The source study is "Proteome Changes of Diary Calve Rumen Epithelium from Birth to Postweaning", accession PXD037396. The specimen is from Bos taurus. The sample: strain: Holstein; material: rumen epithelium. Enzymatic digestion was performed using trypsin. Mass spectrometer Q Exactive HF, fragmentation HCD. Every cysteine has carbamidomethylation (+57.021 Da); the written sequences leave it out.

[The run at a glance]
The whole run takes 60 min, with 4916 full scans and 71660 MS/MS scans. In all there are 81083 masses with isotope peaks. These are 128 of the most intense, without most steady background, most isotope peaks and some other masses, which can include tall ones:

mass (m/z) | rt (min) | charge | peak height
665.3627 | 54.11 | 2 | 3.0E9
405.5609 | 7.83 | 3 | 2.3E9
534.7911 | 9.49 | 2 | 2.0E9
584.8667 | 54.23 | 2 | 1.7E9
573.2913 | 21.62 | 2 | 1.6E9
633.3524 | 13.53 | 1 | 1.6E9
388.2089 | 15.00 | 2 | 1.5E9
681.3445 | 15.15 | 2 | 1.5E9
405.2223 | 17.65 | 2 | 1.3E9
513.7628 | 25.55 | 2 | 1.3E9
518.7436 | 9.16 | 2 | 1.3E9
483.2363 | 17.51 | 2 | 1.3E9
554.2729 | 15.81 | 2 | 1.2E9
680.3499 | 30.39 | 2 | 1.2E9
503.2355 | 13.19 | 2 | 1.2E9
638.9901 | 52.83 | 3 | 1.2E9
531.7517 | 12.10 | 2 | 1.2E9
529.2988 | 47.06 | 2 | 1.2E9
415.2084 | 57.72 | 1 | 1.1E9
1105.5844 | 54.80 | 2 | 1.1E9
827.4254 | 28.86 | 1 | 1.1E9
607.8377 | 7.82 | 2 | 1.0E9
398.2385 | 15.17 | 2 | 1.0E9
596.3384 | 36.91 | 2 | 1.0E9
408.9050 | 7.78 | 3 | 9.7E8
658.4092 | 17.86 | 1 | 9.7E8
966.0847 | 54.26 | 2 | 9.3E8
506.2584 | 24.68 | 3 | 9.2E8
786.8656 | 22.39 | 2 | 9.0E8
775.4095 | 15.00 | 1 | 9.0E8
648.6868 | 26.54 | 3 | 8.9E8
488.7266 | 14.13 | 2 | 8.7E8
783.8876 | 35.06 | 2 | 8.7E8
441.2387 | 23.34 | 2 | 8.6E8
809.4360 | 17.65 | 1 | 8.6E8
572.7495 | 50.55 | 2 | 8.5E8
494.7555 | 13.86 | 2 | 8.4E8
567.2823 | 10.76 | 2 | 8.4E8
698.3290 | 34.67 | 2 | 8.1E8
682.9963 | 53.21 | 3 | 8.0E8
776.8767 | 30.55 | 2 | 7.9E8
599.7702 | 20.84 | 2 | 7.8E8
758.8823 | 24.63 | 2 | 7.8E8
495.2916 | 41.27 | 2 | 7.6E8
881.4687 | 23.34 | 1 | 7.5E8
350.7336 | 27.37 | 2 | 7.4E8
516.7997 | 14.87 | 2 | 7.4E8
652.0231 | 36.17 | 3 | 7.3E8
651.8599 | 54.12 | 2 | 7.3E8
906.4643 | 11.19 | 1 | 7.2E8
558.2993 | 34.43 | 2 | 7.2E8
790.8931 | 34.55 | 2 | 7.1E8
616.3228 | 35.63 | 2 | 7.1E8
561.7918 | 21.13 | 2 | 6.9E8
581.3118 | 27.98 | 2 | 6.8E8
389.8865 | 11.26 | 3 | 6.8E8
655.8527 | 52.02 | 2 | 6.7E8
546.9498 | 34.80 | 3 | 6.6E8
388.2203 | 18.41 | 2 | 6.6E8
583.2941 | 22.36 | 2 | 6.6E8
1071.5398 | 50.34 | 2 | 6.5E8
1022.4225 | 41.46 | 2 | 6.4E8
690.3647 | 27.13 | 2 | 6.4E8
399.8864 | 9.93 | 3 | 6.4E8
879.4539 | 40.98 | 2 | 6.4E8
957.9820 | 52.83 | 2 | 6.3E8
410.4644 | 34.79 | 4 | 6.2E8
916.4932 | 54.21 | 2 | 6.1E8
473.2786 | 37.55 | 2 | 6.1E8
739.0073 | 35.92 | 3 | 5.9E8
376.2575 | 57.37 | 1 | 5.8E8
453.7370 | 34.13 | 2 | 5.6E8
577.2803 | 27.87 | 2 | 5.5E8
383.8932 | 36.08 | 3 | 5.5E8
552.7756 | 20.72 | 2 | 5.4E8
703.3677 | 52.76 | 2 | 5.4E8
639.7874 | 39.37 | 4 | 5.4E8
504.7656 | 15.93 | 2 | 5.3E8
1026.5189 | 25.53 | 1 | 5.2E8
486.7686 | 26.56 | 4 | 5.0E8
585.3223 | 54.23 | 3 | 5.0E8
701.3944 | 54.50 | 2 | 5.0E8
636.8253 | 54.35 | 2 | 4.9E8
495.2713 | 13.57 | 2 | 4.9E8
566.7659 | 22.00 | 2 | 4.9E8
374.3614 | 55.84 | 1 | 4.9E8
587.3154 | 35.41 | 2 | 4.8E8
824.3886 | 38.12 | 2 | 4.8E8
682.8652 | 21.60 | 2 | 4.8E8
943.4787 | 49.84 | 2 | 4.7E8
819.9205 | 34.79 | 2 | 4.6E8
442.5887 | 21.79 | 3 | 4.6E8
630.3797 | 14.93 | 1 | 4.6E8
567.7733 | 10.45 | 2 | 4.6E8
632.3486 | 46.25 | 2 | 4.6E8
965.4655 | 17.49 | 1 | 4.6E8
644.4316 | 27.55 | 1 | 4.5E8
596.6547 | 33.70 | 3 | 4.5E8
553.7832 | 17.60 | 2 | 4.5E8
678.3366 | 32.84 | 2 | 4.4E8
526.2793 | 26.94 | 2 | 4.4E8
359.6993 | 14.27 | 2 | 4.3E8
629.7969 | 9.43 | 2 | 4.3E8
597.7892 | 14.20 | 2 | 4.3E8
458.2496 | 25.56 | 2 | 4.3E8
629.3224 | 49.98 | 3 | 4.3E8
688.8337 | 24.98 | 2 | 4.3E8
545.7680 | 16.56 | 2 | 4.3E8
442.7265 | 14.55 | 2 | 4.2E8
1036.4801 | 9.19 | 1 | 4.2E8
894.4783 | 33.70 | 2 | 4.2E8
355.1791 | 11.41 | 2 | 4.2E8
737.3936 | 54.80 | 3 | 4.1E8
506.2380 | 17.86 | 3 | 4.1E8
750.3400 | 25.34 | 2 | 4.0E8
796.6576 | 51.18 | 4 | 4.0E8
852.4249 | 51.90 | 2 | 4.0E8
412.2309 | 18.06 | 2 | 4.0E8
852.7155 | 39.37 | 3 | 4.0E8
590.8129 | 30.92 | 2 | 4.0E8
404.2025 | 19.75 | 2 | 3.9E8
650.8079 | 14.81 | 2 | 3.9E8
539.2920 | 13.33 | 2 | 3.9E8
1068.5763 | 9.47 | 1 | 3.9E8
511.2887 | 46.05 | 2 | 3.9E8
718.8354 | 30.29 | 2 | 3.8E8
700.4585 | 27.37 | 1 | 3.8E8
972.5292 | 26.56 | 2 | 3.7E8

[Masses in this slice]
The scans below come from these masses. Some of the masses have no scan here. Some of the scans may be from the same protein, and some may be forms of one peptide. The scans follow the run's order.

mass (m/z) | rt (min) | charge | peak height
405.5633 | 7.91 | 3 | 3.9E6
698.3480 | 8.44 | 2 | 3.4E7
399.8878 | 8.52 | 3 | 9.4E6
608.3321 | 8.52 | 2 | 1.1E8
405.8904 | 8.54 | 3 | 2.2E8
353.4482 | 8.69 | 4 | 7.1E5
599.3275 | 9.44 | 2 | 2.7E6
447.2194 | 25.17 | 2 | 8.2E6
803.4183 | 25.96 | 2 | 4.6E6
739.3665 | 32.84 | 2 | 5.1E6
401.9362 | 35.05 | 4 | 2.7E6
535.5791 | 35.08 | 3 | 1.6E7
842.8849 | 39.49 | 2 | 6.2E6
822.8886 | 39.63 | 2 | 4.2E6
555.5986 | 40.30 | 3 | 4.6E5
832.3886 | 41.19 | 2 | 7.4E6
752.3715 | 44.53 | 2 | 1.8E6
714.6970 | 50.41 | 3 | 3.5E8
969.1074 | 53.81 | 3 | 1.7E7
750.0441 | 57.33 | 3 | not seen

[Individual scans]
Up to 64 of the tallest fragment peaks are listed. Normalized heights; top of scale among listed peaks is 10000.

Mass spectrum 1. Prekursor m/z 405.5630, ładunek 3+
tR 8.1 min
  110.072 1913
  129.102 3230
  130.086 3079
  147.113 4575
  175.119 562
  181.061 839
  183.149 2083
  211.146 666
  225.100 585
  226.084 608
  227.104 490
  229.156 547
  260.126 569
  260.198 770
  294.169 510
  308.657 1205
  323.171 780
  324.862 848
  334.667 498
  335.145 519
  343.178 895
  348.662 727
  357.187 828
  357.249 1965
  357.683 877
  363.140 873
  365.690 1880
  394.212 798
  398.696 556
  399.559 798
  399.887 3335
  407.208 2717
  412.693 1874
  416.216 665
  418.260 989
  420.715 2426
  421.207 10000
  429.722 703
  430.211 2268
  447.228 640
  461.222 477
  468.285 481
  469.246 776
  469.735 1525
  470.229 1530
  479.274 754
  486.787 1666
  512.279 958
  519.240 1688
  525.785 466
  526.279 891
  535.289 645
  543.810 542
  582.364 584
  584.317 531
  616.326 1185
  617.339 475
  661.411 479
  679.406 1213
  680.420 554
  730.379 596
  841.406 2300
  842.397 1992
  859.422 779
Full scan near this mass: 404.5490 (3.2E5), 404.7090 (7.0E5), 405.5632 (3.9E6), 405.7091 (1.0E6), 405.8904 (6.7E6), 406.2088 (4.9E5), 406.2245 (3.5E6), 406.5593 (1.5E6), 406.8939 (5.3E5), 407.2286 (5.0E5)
Fragment matches:
y1 +K: 147.113
y2 +L: 260.198
y3 +P: 357.249
y5 +PQ: 582.364
y6 +P: 679.406
y7++ +R: 418.260
y8++ +H: 486.787
y8+++: 324.862
y9++ +N: 543.810
b6: 730.379
b6++: 365.690
b7++ +Q: 429.722
y1-H2O: 129.102
y1-NH3: 130.086
y4-NH3: 468.285
y9-NH3++: 535.289
b2-H2O: 225.100
b2-NH3: 226.084
b3-NH3: 363.140
b4-NH3: 519.240
b4-NH3++: 260.126
b5-NH3++: 308.657
b7-NH3: 841.406
b7-H2O++: 420.715
b7-NH3++: 421.207
b8-H2O++: 469.246
b8-NH3++: 469.735
b9-H2O++: 525.785
b9-NH3++: 526.279
p-H2O+++: 399.559
p-NH3+++: 399.887
internal-PL-CO: 183.149
internal-PL: 211.146
internal-HR: 294.169
internal-PPQ: 323.171
internal-RPPQ: 479.274
imm. H: 110.072
Candidate peptides:
1. QNHRPPQPLK - very strong
Source protein: a variant or close relative of Carbonic anhydrase 1 (CA1, Q1LZA1)

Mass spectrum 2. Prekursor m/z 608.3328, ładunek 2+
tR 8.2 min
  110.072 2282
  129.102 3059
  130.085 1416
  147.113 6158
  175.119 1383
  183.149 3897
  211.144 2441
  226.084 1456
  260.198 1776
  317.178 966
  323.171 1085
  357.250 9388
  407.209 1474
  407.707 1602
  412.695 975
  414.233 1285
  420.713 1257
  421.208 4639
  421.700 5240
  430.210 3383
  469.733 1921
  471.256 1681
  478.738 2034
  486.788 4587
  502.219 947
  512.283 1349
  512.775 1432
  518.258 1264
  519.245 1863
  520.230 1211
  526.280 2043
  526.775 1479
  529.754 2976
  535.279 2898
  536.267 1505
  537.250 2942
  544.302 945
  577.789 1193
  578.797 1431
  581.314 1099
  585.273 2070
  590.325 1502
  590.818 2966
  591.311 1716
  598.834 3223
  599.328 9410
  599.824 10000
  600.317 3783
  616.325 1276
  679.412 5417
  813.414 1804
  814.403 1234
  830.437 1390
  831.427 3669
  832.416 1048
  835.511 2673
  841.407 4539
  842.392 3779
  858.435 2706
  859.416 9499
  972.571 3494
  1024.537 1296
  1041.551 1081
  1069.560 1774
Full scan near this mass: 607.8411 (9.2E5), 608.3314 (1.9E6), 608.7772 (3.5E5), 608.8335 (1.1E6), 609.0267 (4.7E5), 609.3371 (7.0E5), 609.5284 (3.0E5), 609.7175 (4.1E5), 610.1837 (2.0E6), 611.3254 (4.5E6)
Compared with scan 1, the neutral mass is about 0.98 Da heavier. The peaks in common include that scan's y1, y2, y3, y6 and y8++. Shifted by that mass, divided by the ion's charge: that scan's b7++ to 430.210, y9++ to 544.302.
Fragment matches:
y1 +K: 147.113
y2 +L: 260.198
y3 +P: 357.250
y6 +PPQ: 679.412
y7 +R: 835.511
y8 +H: 972.571
y8++: 486.788
y9++ +N(deam): 544.302
b4: 537.250
b7 +PPQ: 859.416
b7++: 430.210
b8++ +P: 478.738
b9 +L: 1069.560
b9++: 535.279
y1-H2O: 129.102
y1-NH3: 130.085
b2-H2O: 226.084
b4-H2O: 519.245
b4-NH3: 520.230
b7-H2O: 841.407
b7-NH3: 842.392
b7-H2O++: 421.208
b7-NH3++: 421.700
b8-H2O++: 469.733
b9-H2O++: 526.280
a9: 1041.551
p-H2O++: 599.328
p-NH3++: 599.824
internal-PL-CO: 183.149
internal-PL: 211.144
internal-PPQ: 323.171
imm. H: 110.072
Candidate peptides:
1. QN(deam)HRPPQPLK - very strong
Source protein: a variant or close relative of Carbonic anhydrase 1 (CA1, Q1LZA1)

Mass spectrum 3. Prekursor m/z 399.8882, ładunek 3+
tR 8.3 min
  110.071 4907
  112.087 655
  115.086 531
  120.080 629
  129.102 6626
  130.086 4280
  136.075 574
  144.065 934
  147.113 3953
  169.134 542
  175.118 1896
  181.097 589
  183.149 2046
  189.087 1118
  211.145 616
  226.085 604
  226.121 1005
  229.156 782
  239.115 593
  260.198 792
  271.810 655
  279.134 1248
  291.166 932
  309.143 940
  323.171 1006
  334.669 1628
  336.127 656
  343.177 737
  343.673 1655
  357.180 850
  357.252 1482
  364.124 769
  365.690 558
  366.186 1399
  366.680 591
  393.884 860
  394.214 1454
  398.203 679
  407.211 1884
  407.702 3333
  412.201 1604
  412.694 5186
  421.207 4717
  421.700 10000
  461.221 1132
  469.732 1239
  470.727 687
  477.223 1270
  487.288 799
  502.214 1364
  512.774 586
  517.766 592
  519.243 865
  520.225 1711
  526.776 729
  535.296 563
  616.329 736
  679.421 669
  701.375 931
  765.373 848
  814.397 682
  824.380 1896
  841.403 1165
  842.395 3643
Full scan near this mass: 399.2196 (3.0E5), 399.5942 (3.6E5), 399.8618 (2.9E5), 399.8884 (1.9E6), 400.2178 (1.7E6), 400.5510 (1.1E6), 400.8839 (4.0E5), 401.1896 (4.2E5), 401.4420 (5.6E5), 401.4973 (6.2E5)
Relative to scan 1, this peptide measures about 17.02 Da lighter. Recurring here: scan 1's y1, y2, y3 and y6. Moved by the same mass, divided by the ion's charge: scan 1's b6++ to 357.180, b7++ to 421.207.
Fragment matches:
y1 +K: 147.113
y2 +L: 260.198
y3 +P: 357.252
y6 +PPQ: 679.421
b2 +(pyro)-QN: 226.085
b4 +HR: 519.243
b6++ +PP: 357.180
b7 +Q: 841.403
b7++: 421.207
b8++ +P: 469.732
y1-H2O: 129.102
y1-NH3: 130.086
y9-NH3++: 535.296
b4-NH3: 502.214
b7-NH3: 824.380
b7-H2O++: 412.201
b7-NH3++: 412.694
b8-NH3++: 461.221
b9-NH3++: 517.766
p-H2O+++: 393.884
p-NH3+++: 394.214
internal-PPQ: 323.171
imm. H: 110.071
imm. R-NH3: 112.087
Candidate peptides:
1. (pyro)-QNHRPPQPLK - very strong
Source protein: a variant or close relative of Carbonic anhydrase 1 (CA1, Q1LZA1)

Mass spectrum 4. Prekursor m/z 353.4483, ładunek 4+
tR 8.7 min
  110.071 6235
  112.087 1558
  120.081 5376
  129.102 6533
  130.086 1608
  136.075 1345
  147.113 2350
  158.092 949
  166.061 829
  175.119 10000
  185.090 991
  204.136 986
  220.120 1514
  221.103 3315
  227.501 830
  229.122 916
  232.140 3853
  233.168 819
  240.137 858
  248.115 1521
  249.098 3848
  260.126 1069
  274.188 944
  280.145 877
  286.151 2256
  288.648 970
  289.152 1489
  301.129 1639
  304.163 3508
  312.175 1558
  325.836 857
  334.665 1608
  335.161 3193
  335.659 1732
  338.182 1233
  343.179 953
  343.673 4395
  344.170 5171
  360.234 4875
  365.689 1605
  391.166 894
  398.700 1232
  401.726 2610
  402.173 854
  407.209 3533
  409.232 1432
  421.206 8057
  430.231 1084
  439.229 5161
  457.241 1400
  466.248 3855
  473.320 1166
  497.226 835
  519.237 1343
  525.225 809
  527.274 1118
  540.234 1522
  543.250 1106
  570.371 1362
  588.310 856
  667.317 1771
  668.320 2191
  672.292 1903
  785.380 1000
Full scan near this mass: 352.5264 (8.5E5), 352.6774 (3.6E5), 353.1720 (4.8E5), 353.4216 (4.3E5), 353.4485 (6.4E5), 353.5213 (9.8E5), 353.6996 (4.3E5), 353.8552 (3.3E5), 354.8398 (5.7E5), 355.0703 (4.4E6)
Against scan 3, the neutral mass is about 213.12 Da heavier. The peaks in common include scan 3's b4 and b7++. Moved by the same mass: scan 3's y1 to 360.234 (y3 here), y2 to 473.320 (y4 here), y3 to 570.371 (y5 here).
Fragment matches:
y1 +R: 175.119
y2 +G: 232.140
y3 +K: 360.234
y4 +L: 473.320
y5 +P: 570.371
b4: 519.237
b4++: 260.126
b7++ +PPQ: 421.206
y1-NH3: 158.092
imm. H: 110.071
imm. R-NH3: 112.087
Candidate peptides:
1. (pyro)-QNHRPPQPLKGR - very strong
Source protein: a variant or close relative of Carbonic anhydrase 1 (CA1, Q1LZA1)

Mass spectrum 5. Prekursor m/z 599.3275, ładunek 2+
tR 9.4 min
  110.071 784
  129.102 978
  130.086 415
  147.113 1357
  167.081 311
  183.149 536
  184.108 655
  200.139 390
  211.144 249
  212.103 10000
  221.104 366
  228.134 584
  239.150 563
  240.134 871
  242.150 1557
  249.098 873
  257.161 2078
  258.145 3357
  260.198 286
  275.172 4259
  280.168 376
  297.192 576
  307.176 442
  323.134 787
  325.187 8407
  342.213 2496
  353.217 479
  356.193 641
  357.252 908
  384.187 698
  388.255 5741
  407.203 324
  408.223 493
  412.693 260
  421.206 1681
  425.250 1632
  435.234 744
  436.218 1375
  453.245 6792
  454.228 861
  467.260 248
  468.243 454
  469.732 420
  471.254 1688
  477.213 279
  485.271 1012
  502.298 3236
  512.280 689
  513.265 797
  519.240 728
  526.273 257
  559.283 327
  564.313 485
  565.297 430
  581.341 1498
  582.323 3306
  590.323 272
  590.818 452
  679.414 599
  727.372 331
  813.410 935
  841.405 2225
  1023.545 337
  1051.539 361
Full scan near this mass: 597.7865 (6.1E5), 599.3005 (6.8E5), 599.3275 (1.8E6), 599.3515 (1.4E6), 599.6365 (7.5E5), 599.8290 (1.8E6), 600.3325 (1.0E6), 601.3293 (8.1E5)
Same neutral mass as scan 3, at another charge. Shared peaks include that scan's b4, b7, b7++, b8++, y1, y2, y3 and y6.
Fragment matches:
y1 +K: 147.113
y2 +L: 260.198
y3 +P: 357.252
y6 +PPQ: 679.414
b4: 519.240
b7 +PPQ: 841.405
b7++: 421.206
b8++ +P: 469.732
b9 +L: 1051.539
b9++: 526.273
y1-H2O: 129.102
y1-NH3: 130.086
b7-NH3++: 412.693
a7: 813.410
a9: 1023.545
p-H2O++: 590.323
p-NH3++: 590.818
imm. H: 110.071
Candidate peptides:
1. (pyro)-QNHRPPQPLK - strong
Source protein: a variant or close relative of Carbonic anhydrase 1 (CA1, Q1LZA1)

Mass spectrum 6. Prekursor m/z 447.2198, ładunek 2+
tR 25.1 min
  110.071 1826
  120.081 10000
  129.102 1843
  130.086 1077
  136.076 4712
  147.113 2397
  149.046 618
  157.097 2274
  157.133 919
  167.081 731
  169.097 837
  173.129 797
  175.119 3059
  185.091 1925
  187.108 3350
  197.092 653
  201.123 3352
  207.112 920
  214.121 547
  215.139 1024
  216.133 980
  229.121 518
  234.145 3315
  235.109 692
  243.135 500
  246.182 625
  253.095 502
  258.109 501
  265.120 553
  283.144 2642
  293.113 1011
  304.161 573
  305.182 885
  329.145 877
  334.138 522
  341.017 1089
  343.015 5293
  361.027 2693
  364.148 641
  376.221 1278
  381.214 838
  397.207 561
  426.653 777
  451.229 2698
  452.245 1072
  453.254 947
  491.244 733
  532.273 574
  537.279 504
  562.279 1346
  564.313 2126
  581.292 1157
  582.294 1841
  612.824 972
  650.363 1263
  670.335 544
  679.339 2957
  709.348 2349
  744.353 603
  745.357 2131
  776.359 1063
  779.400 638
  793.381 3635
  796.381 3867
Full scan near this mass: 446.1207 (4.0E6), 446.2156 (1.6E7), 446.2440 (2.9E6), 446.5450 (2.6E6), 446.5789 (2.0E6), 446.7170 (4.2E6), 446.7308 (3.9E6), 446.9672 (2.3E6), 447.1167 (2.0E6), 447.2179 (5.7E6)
Fragment matches:
y1 +K: 147.113
y2 +S: 234.145
y3 +A: 305.182
y4 +A: 376.221
y5 +D: 491.244
y6 +A: 562.279
y7 +F: 709.348
y8 +S: 796.381
b2 +PS: 185.091
y1-H2O: 129.102
y1-NH3: 130.086
y2-H2O: 216.133
b2-H2O: 167.081
a2: 157.097
a3: 304.161
internal-ADA: 258.109
internal-ADAA: 329.145
internal-FAD: 334.138
imm. F: 120.081
Candidate peptides:
1. PSFADAASK - very strong
Source protein: a variant or close relative of Carbonic anhydrase 1 (CA1, Q1LZA1)

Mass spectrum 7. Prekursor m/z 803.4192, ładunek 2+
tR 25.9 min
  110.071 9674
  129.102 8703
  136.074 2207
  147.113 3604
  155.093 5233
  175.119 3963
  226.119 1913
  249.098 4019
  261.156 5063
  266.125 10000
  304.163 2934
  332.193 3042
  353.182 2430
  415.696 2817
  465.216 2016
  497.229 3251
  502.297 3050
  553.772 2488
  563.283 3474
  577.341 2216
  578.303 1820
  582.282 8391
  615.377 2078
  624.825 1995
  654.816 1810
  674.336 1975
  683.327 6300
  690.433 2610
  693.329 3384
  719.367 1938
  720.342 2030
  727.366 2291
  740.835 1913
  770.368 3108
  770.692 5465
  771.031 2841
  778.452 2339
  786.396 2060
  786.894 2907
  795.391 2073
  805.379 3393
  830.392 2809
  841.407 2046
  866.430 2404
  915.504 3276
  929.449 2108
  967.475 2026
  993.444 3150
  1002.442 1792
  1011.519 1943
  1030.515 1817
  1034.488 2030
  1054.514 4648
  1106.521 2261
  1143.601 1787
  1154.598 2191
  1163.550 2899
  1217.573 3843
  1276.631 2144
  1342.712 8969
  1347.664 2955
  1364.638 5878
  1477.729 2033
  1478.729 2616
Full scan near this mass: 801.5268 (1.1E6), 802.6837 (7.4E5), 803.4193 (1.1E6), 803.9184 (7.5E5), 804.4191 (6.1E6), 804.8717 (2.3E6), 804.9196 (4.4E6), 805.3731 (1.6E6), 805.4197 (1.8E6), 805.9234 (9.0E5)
Fragment matches:
y1 +K: 147.113
y6: 719.367
y7 +F: 866.430
y8 +T: 967.475
y9 +S: 1054.514
y10 +Y: 1217.573
y11 +F: 1364.638
y12 +L: 1477.729
y1-H2O: 129.102
imm. Y: 136.074
y12 M+1: 1478.729
Candidate peptides:
1. KLFYSTFATEDRK - strong
Source protein: Enoyl-CoA hydratase, mitochondrial (ECHS1, Q58DM8)
Likely interfering peptide: HQAQIDHYLGLANK (2+), giving y2 261.156, b2 266.125, y3 332.193, b4 465.216, y5 502.297, b5 578.303, y6 615.377, b6 693.329, b7 830.392, y8 915.504, b8 993.444, b10 1163.550, b11 1276.631, y12 1342.712

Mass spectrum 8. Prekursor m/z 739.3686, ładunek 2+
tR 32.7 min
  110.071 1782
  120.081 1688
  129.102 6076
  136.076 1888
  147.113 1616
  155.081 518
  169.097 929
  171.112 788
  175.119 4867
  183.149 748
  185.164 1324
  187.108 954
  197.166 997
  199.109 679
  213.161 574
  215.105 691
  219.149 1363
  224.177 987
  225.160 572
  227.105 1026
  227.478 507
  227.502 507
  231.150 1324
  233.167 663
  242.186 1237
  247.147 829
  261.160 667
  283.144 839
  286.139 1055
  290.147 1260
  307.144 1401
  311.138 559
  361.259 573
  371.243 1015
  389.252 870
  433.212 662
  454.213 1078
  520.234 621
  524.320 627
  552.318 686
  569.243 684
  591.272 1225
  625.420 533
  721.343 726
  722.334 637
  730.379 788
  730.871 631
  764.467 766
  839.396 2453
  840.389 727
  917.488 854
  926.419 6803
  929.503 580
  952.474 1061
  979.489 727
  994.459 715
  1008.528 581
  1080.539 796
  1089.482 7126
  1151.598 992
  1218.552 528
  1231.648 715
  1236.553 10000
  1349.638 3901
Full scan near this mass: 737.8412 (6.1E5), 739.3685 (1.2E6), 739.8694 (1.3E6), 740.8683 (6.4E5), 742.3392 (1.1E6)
Against scan 7, this peptide measures about 128.10 Da lighter. Shifted by that mass: that scan's y6 to 591.272 (y5 here), y9 to 926.419 (y8 here), y10 to 1089.482 (y9 here), y11 to 1236.553 (y10 here), y12 to 1349.638 (y11 here).
Fragment matches:
y1 +R: 175.119
y2 +D: 290.147
y4 +TE: 520.234
y5 +A: 591.272
y7 +TF: 839.396
y8 +S: 926.419
y9 +Y: 1089.482
y10 +F: 1236.553
y11 +L: 1349.638
b2 +KL: 242.186
b3 +F: 389.252
b4 +Y: 552.318
y10-H2O: 1218.552
b2-H2O: 224.177
b2-NH3: 225.160
b3-H2O: 371.243
a3: 361.259
a4: 524.320
internal-LF: 261.160
internal-FY-CO: 283.144
internal-FY: 311.138
imm. F: 120.081
imm. Y: 136.076
Candidate peptides:
1. KLFYSTFATEDR - very strong
Source protein: Enoyl-CoA hydratase, mitochondrial (ECHS1, Q58DM8)

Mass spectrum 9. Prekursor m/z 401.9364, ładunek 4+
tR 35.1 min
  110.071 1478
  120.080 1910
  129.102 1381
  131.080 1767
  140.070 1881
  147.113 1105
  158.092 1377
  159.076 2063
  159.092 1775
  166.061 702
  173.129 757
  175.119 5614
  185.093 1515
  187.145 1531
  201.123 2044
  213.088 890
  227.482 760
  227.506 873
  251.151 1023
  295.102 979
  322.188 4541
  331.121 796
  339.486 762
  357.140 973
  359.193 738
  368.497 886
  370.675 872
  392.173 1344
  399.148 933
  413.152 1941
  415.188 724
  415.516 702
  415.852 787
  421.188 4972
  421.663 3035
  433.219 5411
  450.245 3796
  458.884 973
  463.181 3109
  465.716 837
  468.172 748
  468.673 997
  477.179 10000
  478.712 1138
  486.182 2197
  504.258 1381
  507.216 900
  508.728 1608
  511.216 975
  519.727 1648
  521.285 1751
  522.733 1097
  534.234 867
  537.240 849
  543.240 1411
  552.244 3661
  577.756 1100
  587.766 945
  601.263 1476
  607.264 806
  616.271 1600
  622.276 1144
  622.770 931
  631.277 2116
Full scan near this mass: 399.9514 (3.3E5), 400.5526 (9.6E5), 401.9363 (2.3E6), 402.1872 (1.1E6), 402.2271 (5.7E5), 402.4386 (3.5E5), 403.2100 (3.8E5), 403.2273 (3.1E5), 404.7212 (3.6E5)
Fragment matches:
y1 +R: 175.119
y2 +F: 322.188
y3 +Q: 450.245
y4 +A: 521.285
y8++: 508.728
y9++ +S: 552.244
y10++ +A: 587.766
y11++ +S: 631.277
y1-NH3: 158.092
y3-NH3: 433.219
y4-NH3: 504.258
y9-H2O++: 543.240
y11-H2O++: 622.276
y11-NH3++: 622.770
b2-H2O: 213.088
internal-ISAS: 359.193
imm. F: 120.080
Candidate peptides:
1. ETISASSEQLAQFR with a calcium ion in place of two protons (+37.947 Da) (unlocalised) - strong
Source protein: a variant or close relative of Carbonic anhydrase 1 (CA1, Q1LZA1)

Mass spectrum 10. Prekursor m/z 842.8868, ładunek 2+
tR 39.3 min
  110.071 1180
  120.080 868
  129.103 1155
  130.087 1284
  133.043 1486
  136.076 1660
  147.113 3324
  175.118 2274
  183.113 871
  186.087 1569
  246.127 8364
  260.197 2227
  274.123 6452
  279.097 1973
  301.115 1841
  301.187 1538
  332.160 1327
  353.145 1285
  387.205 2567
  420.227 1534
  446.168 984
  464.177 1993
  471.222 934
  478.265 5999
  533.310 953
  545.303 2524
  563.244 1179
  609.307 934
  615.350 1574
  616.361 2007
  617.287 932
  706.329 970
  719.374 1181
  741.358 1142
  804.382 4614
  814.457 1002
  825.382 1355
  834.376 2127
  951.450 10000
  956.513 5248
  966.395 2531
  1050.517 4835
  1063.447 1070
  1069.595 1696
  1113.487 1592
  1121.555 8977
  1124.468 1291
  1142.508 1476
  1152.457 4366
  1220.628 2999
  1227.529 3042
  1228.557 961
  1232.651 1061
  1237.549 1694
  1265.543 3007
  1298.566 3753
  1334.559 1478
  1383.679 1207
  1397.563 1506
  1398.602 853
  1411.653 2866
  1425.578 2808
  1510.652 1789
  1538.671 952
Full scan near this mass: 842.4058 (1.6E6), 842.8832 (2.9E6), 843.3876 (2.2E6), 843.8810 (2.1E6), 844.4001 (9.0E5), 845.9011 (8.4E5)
Fragment matches:
y1 +K: 147.113
y2 +I: 260.197
y3 +C: 420.227
y4 +L: 533.310
y6 +GE: 719.374
y10: 1113.487
y11 +N: 1227.529
y12 +A: 1298.566
y13 +L: 1411.653
y13++: 706.329
b2 +CL: 274.123
b3 +L: 387.205
b9: 966.395
b11 +GE: 1152.457
b12 +L: 1265.543
b13 +C: 1425.578
b14 +I: 1538.671
y1-H2O: 129.103
y1-NH3: 130.087
a1: 133.043
a2: 246.127
a11: 1124.468
a12: 1237.549
p-NH3++: 834.376
Candidate peptides:
1. CLLANAEGDGELCIK, carrying a sodium ion in place of a proton (+21.982 Da) at an undetermined site - strong
Source protein: a variant or close relative of Carbonic anhydrase 1 (CA1, Q1LZA1)

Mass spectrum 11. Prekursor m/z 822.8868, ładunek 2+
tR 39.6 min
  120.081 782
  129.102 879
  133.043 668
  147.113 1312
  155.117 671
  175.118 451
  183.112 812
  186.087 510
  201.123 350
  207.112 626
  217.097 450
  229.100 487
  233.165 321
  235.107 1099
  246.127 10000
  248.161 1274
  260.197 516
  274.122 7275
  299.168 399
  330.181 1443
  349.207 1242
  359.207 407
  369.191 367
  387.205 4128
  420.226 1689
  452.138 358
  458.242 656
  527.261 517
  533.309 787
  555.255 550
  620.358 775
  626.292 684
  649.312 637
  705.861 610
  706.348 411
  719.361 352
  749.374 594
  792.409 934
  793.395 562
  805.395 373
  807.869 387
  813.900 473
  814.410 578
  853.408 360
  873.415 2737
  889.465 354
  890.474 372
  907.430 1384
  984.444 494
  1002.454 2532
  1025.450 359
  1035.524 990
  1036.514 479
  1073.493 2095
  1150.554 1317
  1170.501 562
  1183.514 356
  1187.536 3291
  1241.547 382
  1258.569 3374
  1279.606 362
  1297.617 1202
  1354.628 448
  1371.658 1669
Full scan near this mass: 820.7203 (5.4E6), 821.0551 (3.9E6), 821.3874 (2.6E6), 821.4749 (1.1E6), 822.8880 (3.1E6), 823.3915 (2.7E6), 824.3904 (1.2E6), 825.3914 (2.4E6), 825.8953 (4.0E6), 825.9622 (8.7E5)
Against scan 10, the neutral mass is about 40.00 Da lighter. Shared peaks include that scan's b2, b3, y1, y2, y3 and y4. Shifted by that mass: scan 10's y10 to 1073.493, y11 to 1187.536, y12 to 1258.569, y13 to 1371.658.
Fragment matches:
y1 +K: 147.113
y2 +I: 260.197
y3 +C: 420.226
y4 +L: 533.309
y8: 873.415
y9 +E: 1002.454
y10 +A: 1073.493
y11 +N: 1187.536
y12 +A: 1258.569
y13 +L: 1371.658
b2 +CL: 274.122
b3 +L: 387.205
b4 +A: 458.242
y1-H2O: 129.102
y9-H2O: 984.444
y11-NH3: 1170.501
y12-NH3: 1241.547
y13-NH3: 1354.628
b3-H2O: 369.191
b5-NH3: 555.255
b6-NH3: 626.292
a1: 133.043
a2: 246.127
a3: 359.207
internal-AN: 186.087
Candidate peptides:
1. CLLANAEGD(-h2o)GELCIK - weak
2. CLLANAEGDGE(-h2o)LCIK - very weak
Too few site-determining ions to place the modification firmly.
Source protein: a variant or close relative of Carbonic anhydrase 1 (CA1, Q1LZA1)

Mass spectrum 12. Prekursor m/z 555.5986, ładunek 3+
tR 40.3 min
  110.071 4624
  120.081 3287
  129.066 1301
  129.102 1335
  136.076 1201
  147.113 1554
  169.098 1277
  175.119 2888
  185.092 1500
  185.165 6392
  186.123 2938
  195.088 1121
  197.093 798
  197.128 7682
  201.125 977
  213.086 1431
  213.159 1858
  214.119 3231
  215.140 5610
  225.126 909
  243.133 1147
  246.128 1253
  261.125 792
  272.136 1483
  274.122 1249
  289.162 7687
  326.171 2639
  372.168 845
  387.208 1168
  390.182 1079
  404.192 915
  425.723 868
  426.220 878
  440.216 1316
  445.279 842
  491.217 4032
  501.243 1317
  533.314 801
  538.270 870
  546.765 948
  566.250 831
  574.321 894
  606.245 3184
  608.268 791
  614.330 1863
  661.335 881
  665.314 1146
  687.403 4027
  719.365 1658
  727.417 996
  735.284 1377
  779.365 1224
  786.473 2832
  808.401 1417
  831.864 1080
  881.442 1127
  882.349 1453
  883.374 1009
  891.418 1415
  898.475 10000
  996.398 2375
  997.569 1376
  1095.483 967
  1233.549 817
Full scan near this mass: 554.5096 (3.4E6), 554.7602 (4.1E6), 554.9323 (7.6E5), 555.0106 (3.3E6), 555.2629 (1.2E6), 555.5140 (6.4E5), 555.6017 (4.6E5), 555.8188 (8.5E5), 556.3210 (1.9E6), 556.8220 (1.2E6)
Fragment matches:
y1 +K: 147.113
y4 +LCI: 533.314
y6 +GE: 719.365
y8 +GD: 891.418
b2 +CL: 274.122
b3 +L: 387.208
y1-H2O: 129.102
a2: 246.128
Candidate peptides:
1. CLLANAEGDGELCIK isolated at M+2 - weak
2. CLLAN(deam)AEGDGELCIK isolated at M+1 - very weak
The extra dalton could be deamidation or an isotope peak.
Source protein: a variant or close relative of Carbonic anhydrase 1 (CA1, Q1LZA1), if the peptide is right

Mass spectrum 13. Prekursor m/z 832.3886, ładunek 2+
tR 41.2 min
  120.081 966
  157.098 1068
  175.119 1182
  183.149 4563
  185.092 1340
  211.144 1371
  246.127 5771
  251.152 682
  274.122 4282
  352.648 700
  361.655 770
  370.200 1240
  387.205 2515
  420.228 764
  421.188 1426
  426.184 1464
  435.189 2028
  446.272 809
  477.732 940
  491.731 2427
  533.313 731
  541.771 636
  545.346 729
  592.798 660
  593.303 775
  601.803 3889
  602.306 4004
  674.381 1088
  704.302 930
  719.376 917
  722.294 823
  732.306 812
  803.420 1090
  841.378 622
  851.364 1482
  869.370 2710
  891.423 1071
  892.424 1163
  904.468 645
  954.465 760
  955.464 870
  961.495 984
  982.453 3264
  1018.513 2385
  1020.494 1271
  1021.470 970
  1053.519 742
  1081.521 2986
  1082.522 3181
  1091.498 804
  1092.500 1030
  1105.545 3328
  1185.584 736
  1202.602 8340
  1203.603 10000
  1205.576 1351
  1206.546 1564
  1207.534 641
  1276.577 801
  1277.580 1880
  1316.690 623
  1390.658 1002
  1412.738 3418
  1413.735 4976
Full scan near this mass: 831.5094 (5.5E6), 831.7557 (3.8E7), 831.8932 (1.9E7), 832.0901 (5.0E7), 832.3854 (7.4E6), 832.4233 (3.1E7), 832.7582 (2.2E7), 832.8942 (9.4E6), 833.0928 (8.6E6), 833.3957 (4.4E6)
Relative to scan 10, the neutral mass is about 21.00 Da lighter. The peaks in common include that scan's b2, b3, y3, y4 and y6. Shifted by that mass: scan 10's y11 to 1206.546, y12 to 1277.580, y13 to 1390.658.
Fragment matches:
y3 +CIK: 420.228
y4 +L: 533.313
y6 +GE: 719.376
y8 +GD: 891.423
y10 +AE: 1091.498
y11 +N(deam): 1206.546
y12 +A: 1277.580
y13 +L: 1390.658
b2 +CL: 274.122
b3 +L: 387.205
a2: 246.127
y8 M+1: 892.424
y10 M+1: 1092.500
Candidate peptides:
1. CLLAN(deam)AEGDGELCIK - very strong
Source protein: a variant or close relative of Carbonic anhydrase 1 (CA1, Q1LZA1)

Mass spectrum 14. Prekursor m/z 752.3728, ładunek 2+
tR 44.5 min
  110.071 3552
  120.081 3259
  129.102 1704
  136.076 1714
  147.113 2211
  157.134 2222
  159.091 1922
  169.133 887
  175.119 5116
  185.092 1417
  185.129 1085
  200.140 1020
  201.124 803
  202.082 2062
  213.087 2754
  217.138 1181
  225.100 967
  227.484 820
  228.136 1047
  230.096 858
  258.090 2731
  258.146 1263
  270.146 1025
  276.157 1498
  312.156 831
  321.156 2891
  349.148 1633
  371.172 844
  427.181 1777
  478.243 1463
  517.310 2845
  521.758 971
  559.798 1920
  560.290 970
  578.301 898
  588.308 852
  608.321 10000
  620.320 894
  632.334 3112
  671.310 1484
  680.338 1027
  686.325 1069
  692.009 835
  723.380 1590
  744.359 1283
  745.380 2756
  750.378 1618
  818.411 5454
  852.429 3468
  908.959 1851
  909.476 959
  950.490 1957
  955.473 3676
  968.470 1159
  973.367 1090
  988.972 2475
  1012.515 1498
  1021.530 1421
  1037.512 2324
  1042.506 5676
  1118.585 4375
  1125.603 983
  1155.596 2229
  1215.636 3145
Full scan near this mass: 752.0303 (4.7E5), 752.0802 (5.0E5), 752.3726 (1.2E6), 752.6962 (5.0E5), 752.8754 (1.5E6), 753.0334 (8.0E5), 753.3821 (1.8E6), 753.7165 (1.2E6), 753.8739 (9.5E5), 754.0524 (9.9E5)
Fragment matches:
y1 +R: 175.119
y4 +QLT: 517.310
y5 +D: 632.334
y6 +W: 818.411
y7 +H: 955.473
y7++: 478.243
y8 +S: 1042.506
y8++: 521.758
y9 +L: 1155.596
y9++: 578.301
y11++ +GF: 680.338
b3 +SGG: 202.082
b4 +F: 349.148
b7 +LSH: 686.325
a4: 321.156
imm. H: 110.071
imm. F: 120.081
imm. W: 159.091
Candidate peptides:
1. SGGFLSHWDQLTR - very strong
Source protein: Enoyl-CoA hydratase, mitochondrial (ECHS1, Q58DM8)

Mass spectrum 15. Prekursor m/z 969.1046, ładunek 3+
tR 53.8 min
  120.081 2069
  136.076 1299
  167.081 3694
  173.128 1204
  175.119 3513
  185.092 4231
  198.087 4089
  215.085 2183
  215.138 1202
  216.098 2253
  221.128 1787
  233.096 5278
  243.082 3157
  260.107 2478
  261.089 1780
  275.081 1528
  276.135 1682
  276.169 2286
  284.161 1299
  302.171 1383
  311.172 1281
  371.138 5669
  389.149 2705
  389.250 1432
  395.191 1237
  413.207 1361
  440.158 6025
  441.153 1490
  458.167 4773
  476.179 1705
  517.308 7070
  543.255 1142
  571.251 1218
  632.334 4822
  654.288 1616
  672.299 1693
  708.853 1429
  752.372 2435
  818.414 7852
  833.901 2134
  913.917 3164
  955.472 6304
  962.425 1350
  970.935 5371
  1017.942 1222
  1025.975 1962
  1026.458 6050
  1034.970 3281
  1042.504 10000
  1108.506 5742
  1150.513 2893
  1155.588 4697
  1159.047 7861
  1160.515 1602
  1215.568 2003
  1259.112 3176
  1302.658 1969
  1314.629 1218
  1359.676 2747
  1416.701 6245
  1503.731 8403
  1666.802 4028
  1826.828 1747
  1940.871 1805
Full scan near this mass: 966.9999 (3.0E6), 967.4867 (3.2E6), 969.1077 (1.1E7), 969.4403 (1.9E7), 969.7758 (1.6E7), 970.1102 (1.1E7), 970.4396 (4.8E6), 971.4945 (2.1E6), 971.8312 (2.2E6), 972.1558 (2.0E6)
Relative to scan 14, the neutral mass is about 1401.56 Da heavier. Recurring here: scan 14's y1, y4, y5, y6, y7, y8 and y9.
Fragment matches:
y1 +R: 175.119
y2 +T: 276.169
y3 +L: 389.250
y4 +Q: 517.308
y5 +D: 632.334
y6 +W: 818.414
y7 +H: 955.472
y8 +S: 1042.504
y9 +L: 1155.588
y10 +F: 1302.658
y11 +G: 1359.676
y12 +G: 1416.701
y12++: 708.853
y13 +S: 1503.731
y13++: 752.372
y14 +Y: 1666.802
y14++: 833.901
y15 +C: 1826.828
y15++: 913.917
y16 +N: 1940.871
y16++: 970.935
y17++ +Q: 1034.970
y18++ +F: 1108.506
y20++ +LT: 1215.568
b2 +EM: 261.089
b3 +Q: 389.149
b4 +S: 476.179
y16-NH3++: 962.425
y17-NH3++: 1026.458
y19-NH3++: 1150.513
b2-H2O: 243.082
b3-H2O: 371.138
b4-H2O: 458.167
b5-H2O: 571.251
b6-H2O: 672.299
a2: 233.096
internal-QS-H2O: 198.087
internal-LT: 215.138
internal-QS: 216.098
internal-MQ: 260.107
internal-NC: 275.081
internal-FQ: 276.135
internal-SLT-H2O: 284.161
internal-SLT: 302.171
internal-WDQL: 543.255
imm. F: 120.081
imm. Y: 136.076
Candidate peptides:
1. EMQSLTFQNCYSGGFLSHWDQLTR - very strong
Source protein: Enoyl-CoA hydratase, mitochondrial (ECHS1, Q58DM8)

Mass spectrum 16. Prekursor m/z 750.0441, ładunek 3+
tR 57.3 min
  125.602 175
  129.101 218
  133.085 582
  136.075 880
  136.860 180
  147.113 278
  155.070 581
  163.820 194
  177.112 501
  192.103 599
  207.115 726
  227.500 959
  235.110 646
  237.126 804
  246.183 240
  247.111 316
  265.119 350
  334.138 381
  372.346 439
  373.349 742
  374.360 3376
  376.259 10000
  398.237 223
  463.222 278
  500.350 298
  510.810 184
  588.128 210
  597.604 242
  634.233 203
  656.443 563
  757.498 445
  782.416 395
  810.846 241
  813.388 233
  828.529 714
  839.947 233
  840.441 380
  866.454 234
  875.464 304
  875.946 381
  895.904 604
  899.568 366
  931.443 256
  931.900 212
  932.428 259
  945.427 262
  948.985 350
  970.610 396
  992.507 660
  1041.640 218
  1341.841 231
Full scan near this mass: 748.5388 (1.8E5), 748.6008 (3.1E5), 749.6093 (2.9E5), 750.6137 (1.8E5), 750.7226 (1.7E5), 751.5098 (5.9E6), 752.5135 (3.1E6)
Fragment matches:
y1 +K: 147.113
y2 +V: 246.183
y16++: 782.416
y17++ +D: 839.947
y18++ +A: 875.464
y19++ +F: 948.985
y20++ +S: 992.507
b2 +YT: 265.119
y1-H2O: 129.101
y18-H2O++: 866.454
b2-H2O: 247.111
b3-H2O: 334.138
a2: 237.126
imm. Y: 136.075
y17++ M+1: 840.441
Candidate peptides:
1. YTSFADAASQADGLALIGVLVK and a calcium ion in place of two protons (+37.947 Da), position not fixed by the fragments - weak
Source protein: a variant or close relative of Carbonic anhydrase 1 (CA1, Q1LZA1), if the peptide is right

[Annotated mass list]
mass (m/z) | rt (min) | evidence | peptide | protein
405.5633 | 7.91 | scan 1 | QNHRPPQPLK | a variant or close relative of CA1
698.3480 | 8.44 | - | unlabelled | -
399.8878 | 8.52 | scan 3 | (pyro)-QNHRPPQPLK | a variant or close relative of CA1
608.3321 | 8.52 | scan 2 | QN(deam)HRPPQPLK | a variant or close relative of CA1
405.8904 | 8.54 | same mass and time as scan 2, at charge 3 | QN(deam)HRPPQPLK | a variant or close relative of CA1
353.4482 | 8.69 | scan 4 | (pyro)-QNHRPPQPLKGR | a variant or close relative of CA1
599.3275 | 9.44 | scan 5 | (pyro)-QNHRPPQPLK | a variant or close relative of CA1
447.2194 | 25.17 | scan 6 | PSFADAASK | a variant or close relative of CA1
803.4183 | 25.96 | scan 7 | KLFYSTFATEDRK | ECHS1
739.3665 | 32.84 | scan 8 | KLFYSTFATEDR | ECHS1
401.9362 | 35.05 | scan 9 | ETISASSEQLAQFR with a calcium ion in place of two protons (+37.947 Da) (unlocalised) | a variant or close relative of CA1
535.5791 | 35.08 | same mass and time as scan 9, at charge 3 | ETISASSEQLAQFR plus a calcium ion in place of two protons (+37.947 Da), site not determined | a variant or close relative of CA1
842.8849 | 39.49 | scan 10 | CLLANAEGDGELCIK plus a sodium ion in place of a proton (+21.982 Da), site not determined | a variant or close relative of CA1
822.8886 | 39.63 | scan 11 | CLLANAEGD(-h2o)GELCIK (site uncertain) | a variant or close relative of CA1
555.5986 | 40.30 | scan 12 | CLLANAEGDGELCIK isolated at M+2 (uncertain) | a variant or close relative of CA1, if the peptide is right
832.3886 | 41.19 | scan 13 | CLLAN(deam)AEGDGELCIK | a variant or close relative of CA1
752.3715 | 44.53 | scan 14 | SGGFLSHWDQLTR | ECHS1
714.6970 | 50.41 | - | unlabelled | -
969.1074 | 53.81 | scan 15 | EMQSLTFQNCYSGGFLSHWDQLTR | ECHS1
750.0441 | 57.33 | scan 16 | YTSFADAASQADGLALIGVLVK with a calcium ion in place of two protons (+37.947 Da) (unlocalised) (only a guess) | a variant or close relative of CA1, if the peptide is right

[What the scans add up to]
- Scans 1, 2, 3, 4, 5, 6, 9, 10, 11 and 13: 5 peptides of Carbonic anhydrase 1 (CA1, Q1LZA1) or of its close relatives. Scans 12 and 16 may belong here too.
- Scans 7, 8, 14 and 15: 4 peptides of Enoyl-CoA hydratase, mitochondrial (ECHS1, Q58DM8). These scans cover residues 102-125 and 261-273 of its 290 residues.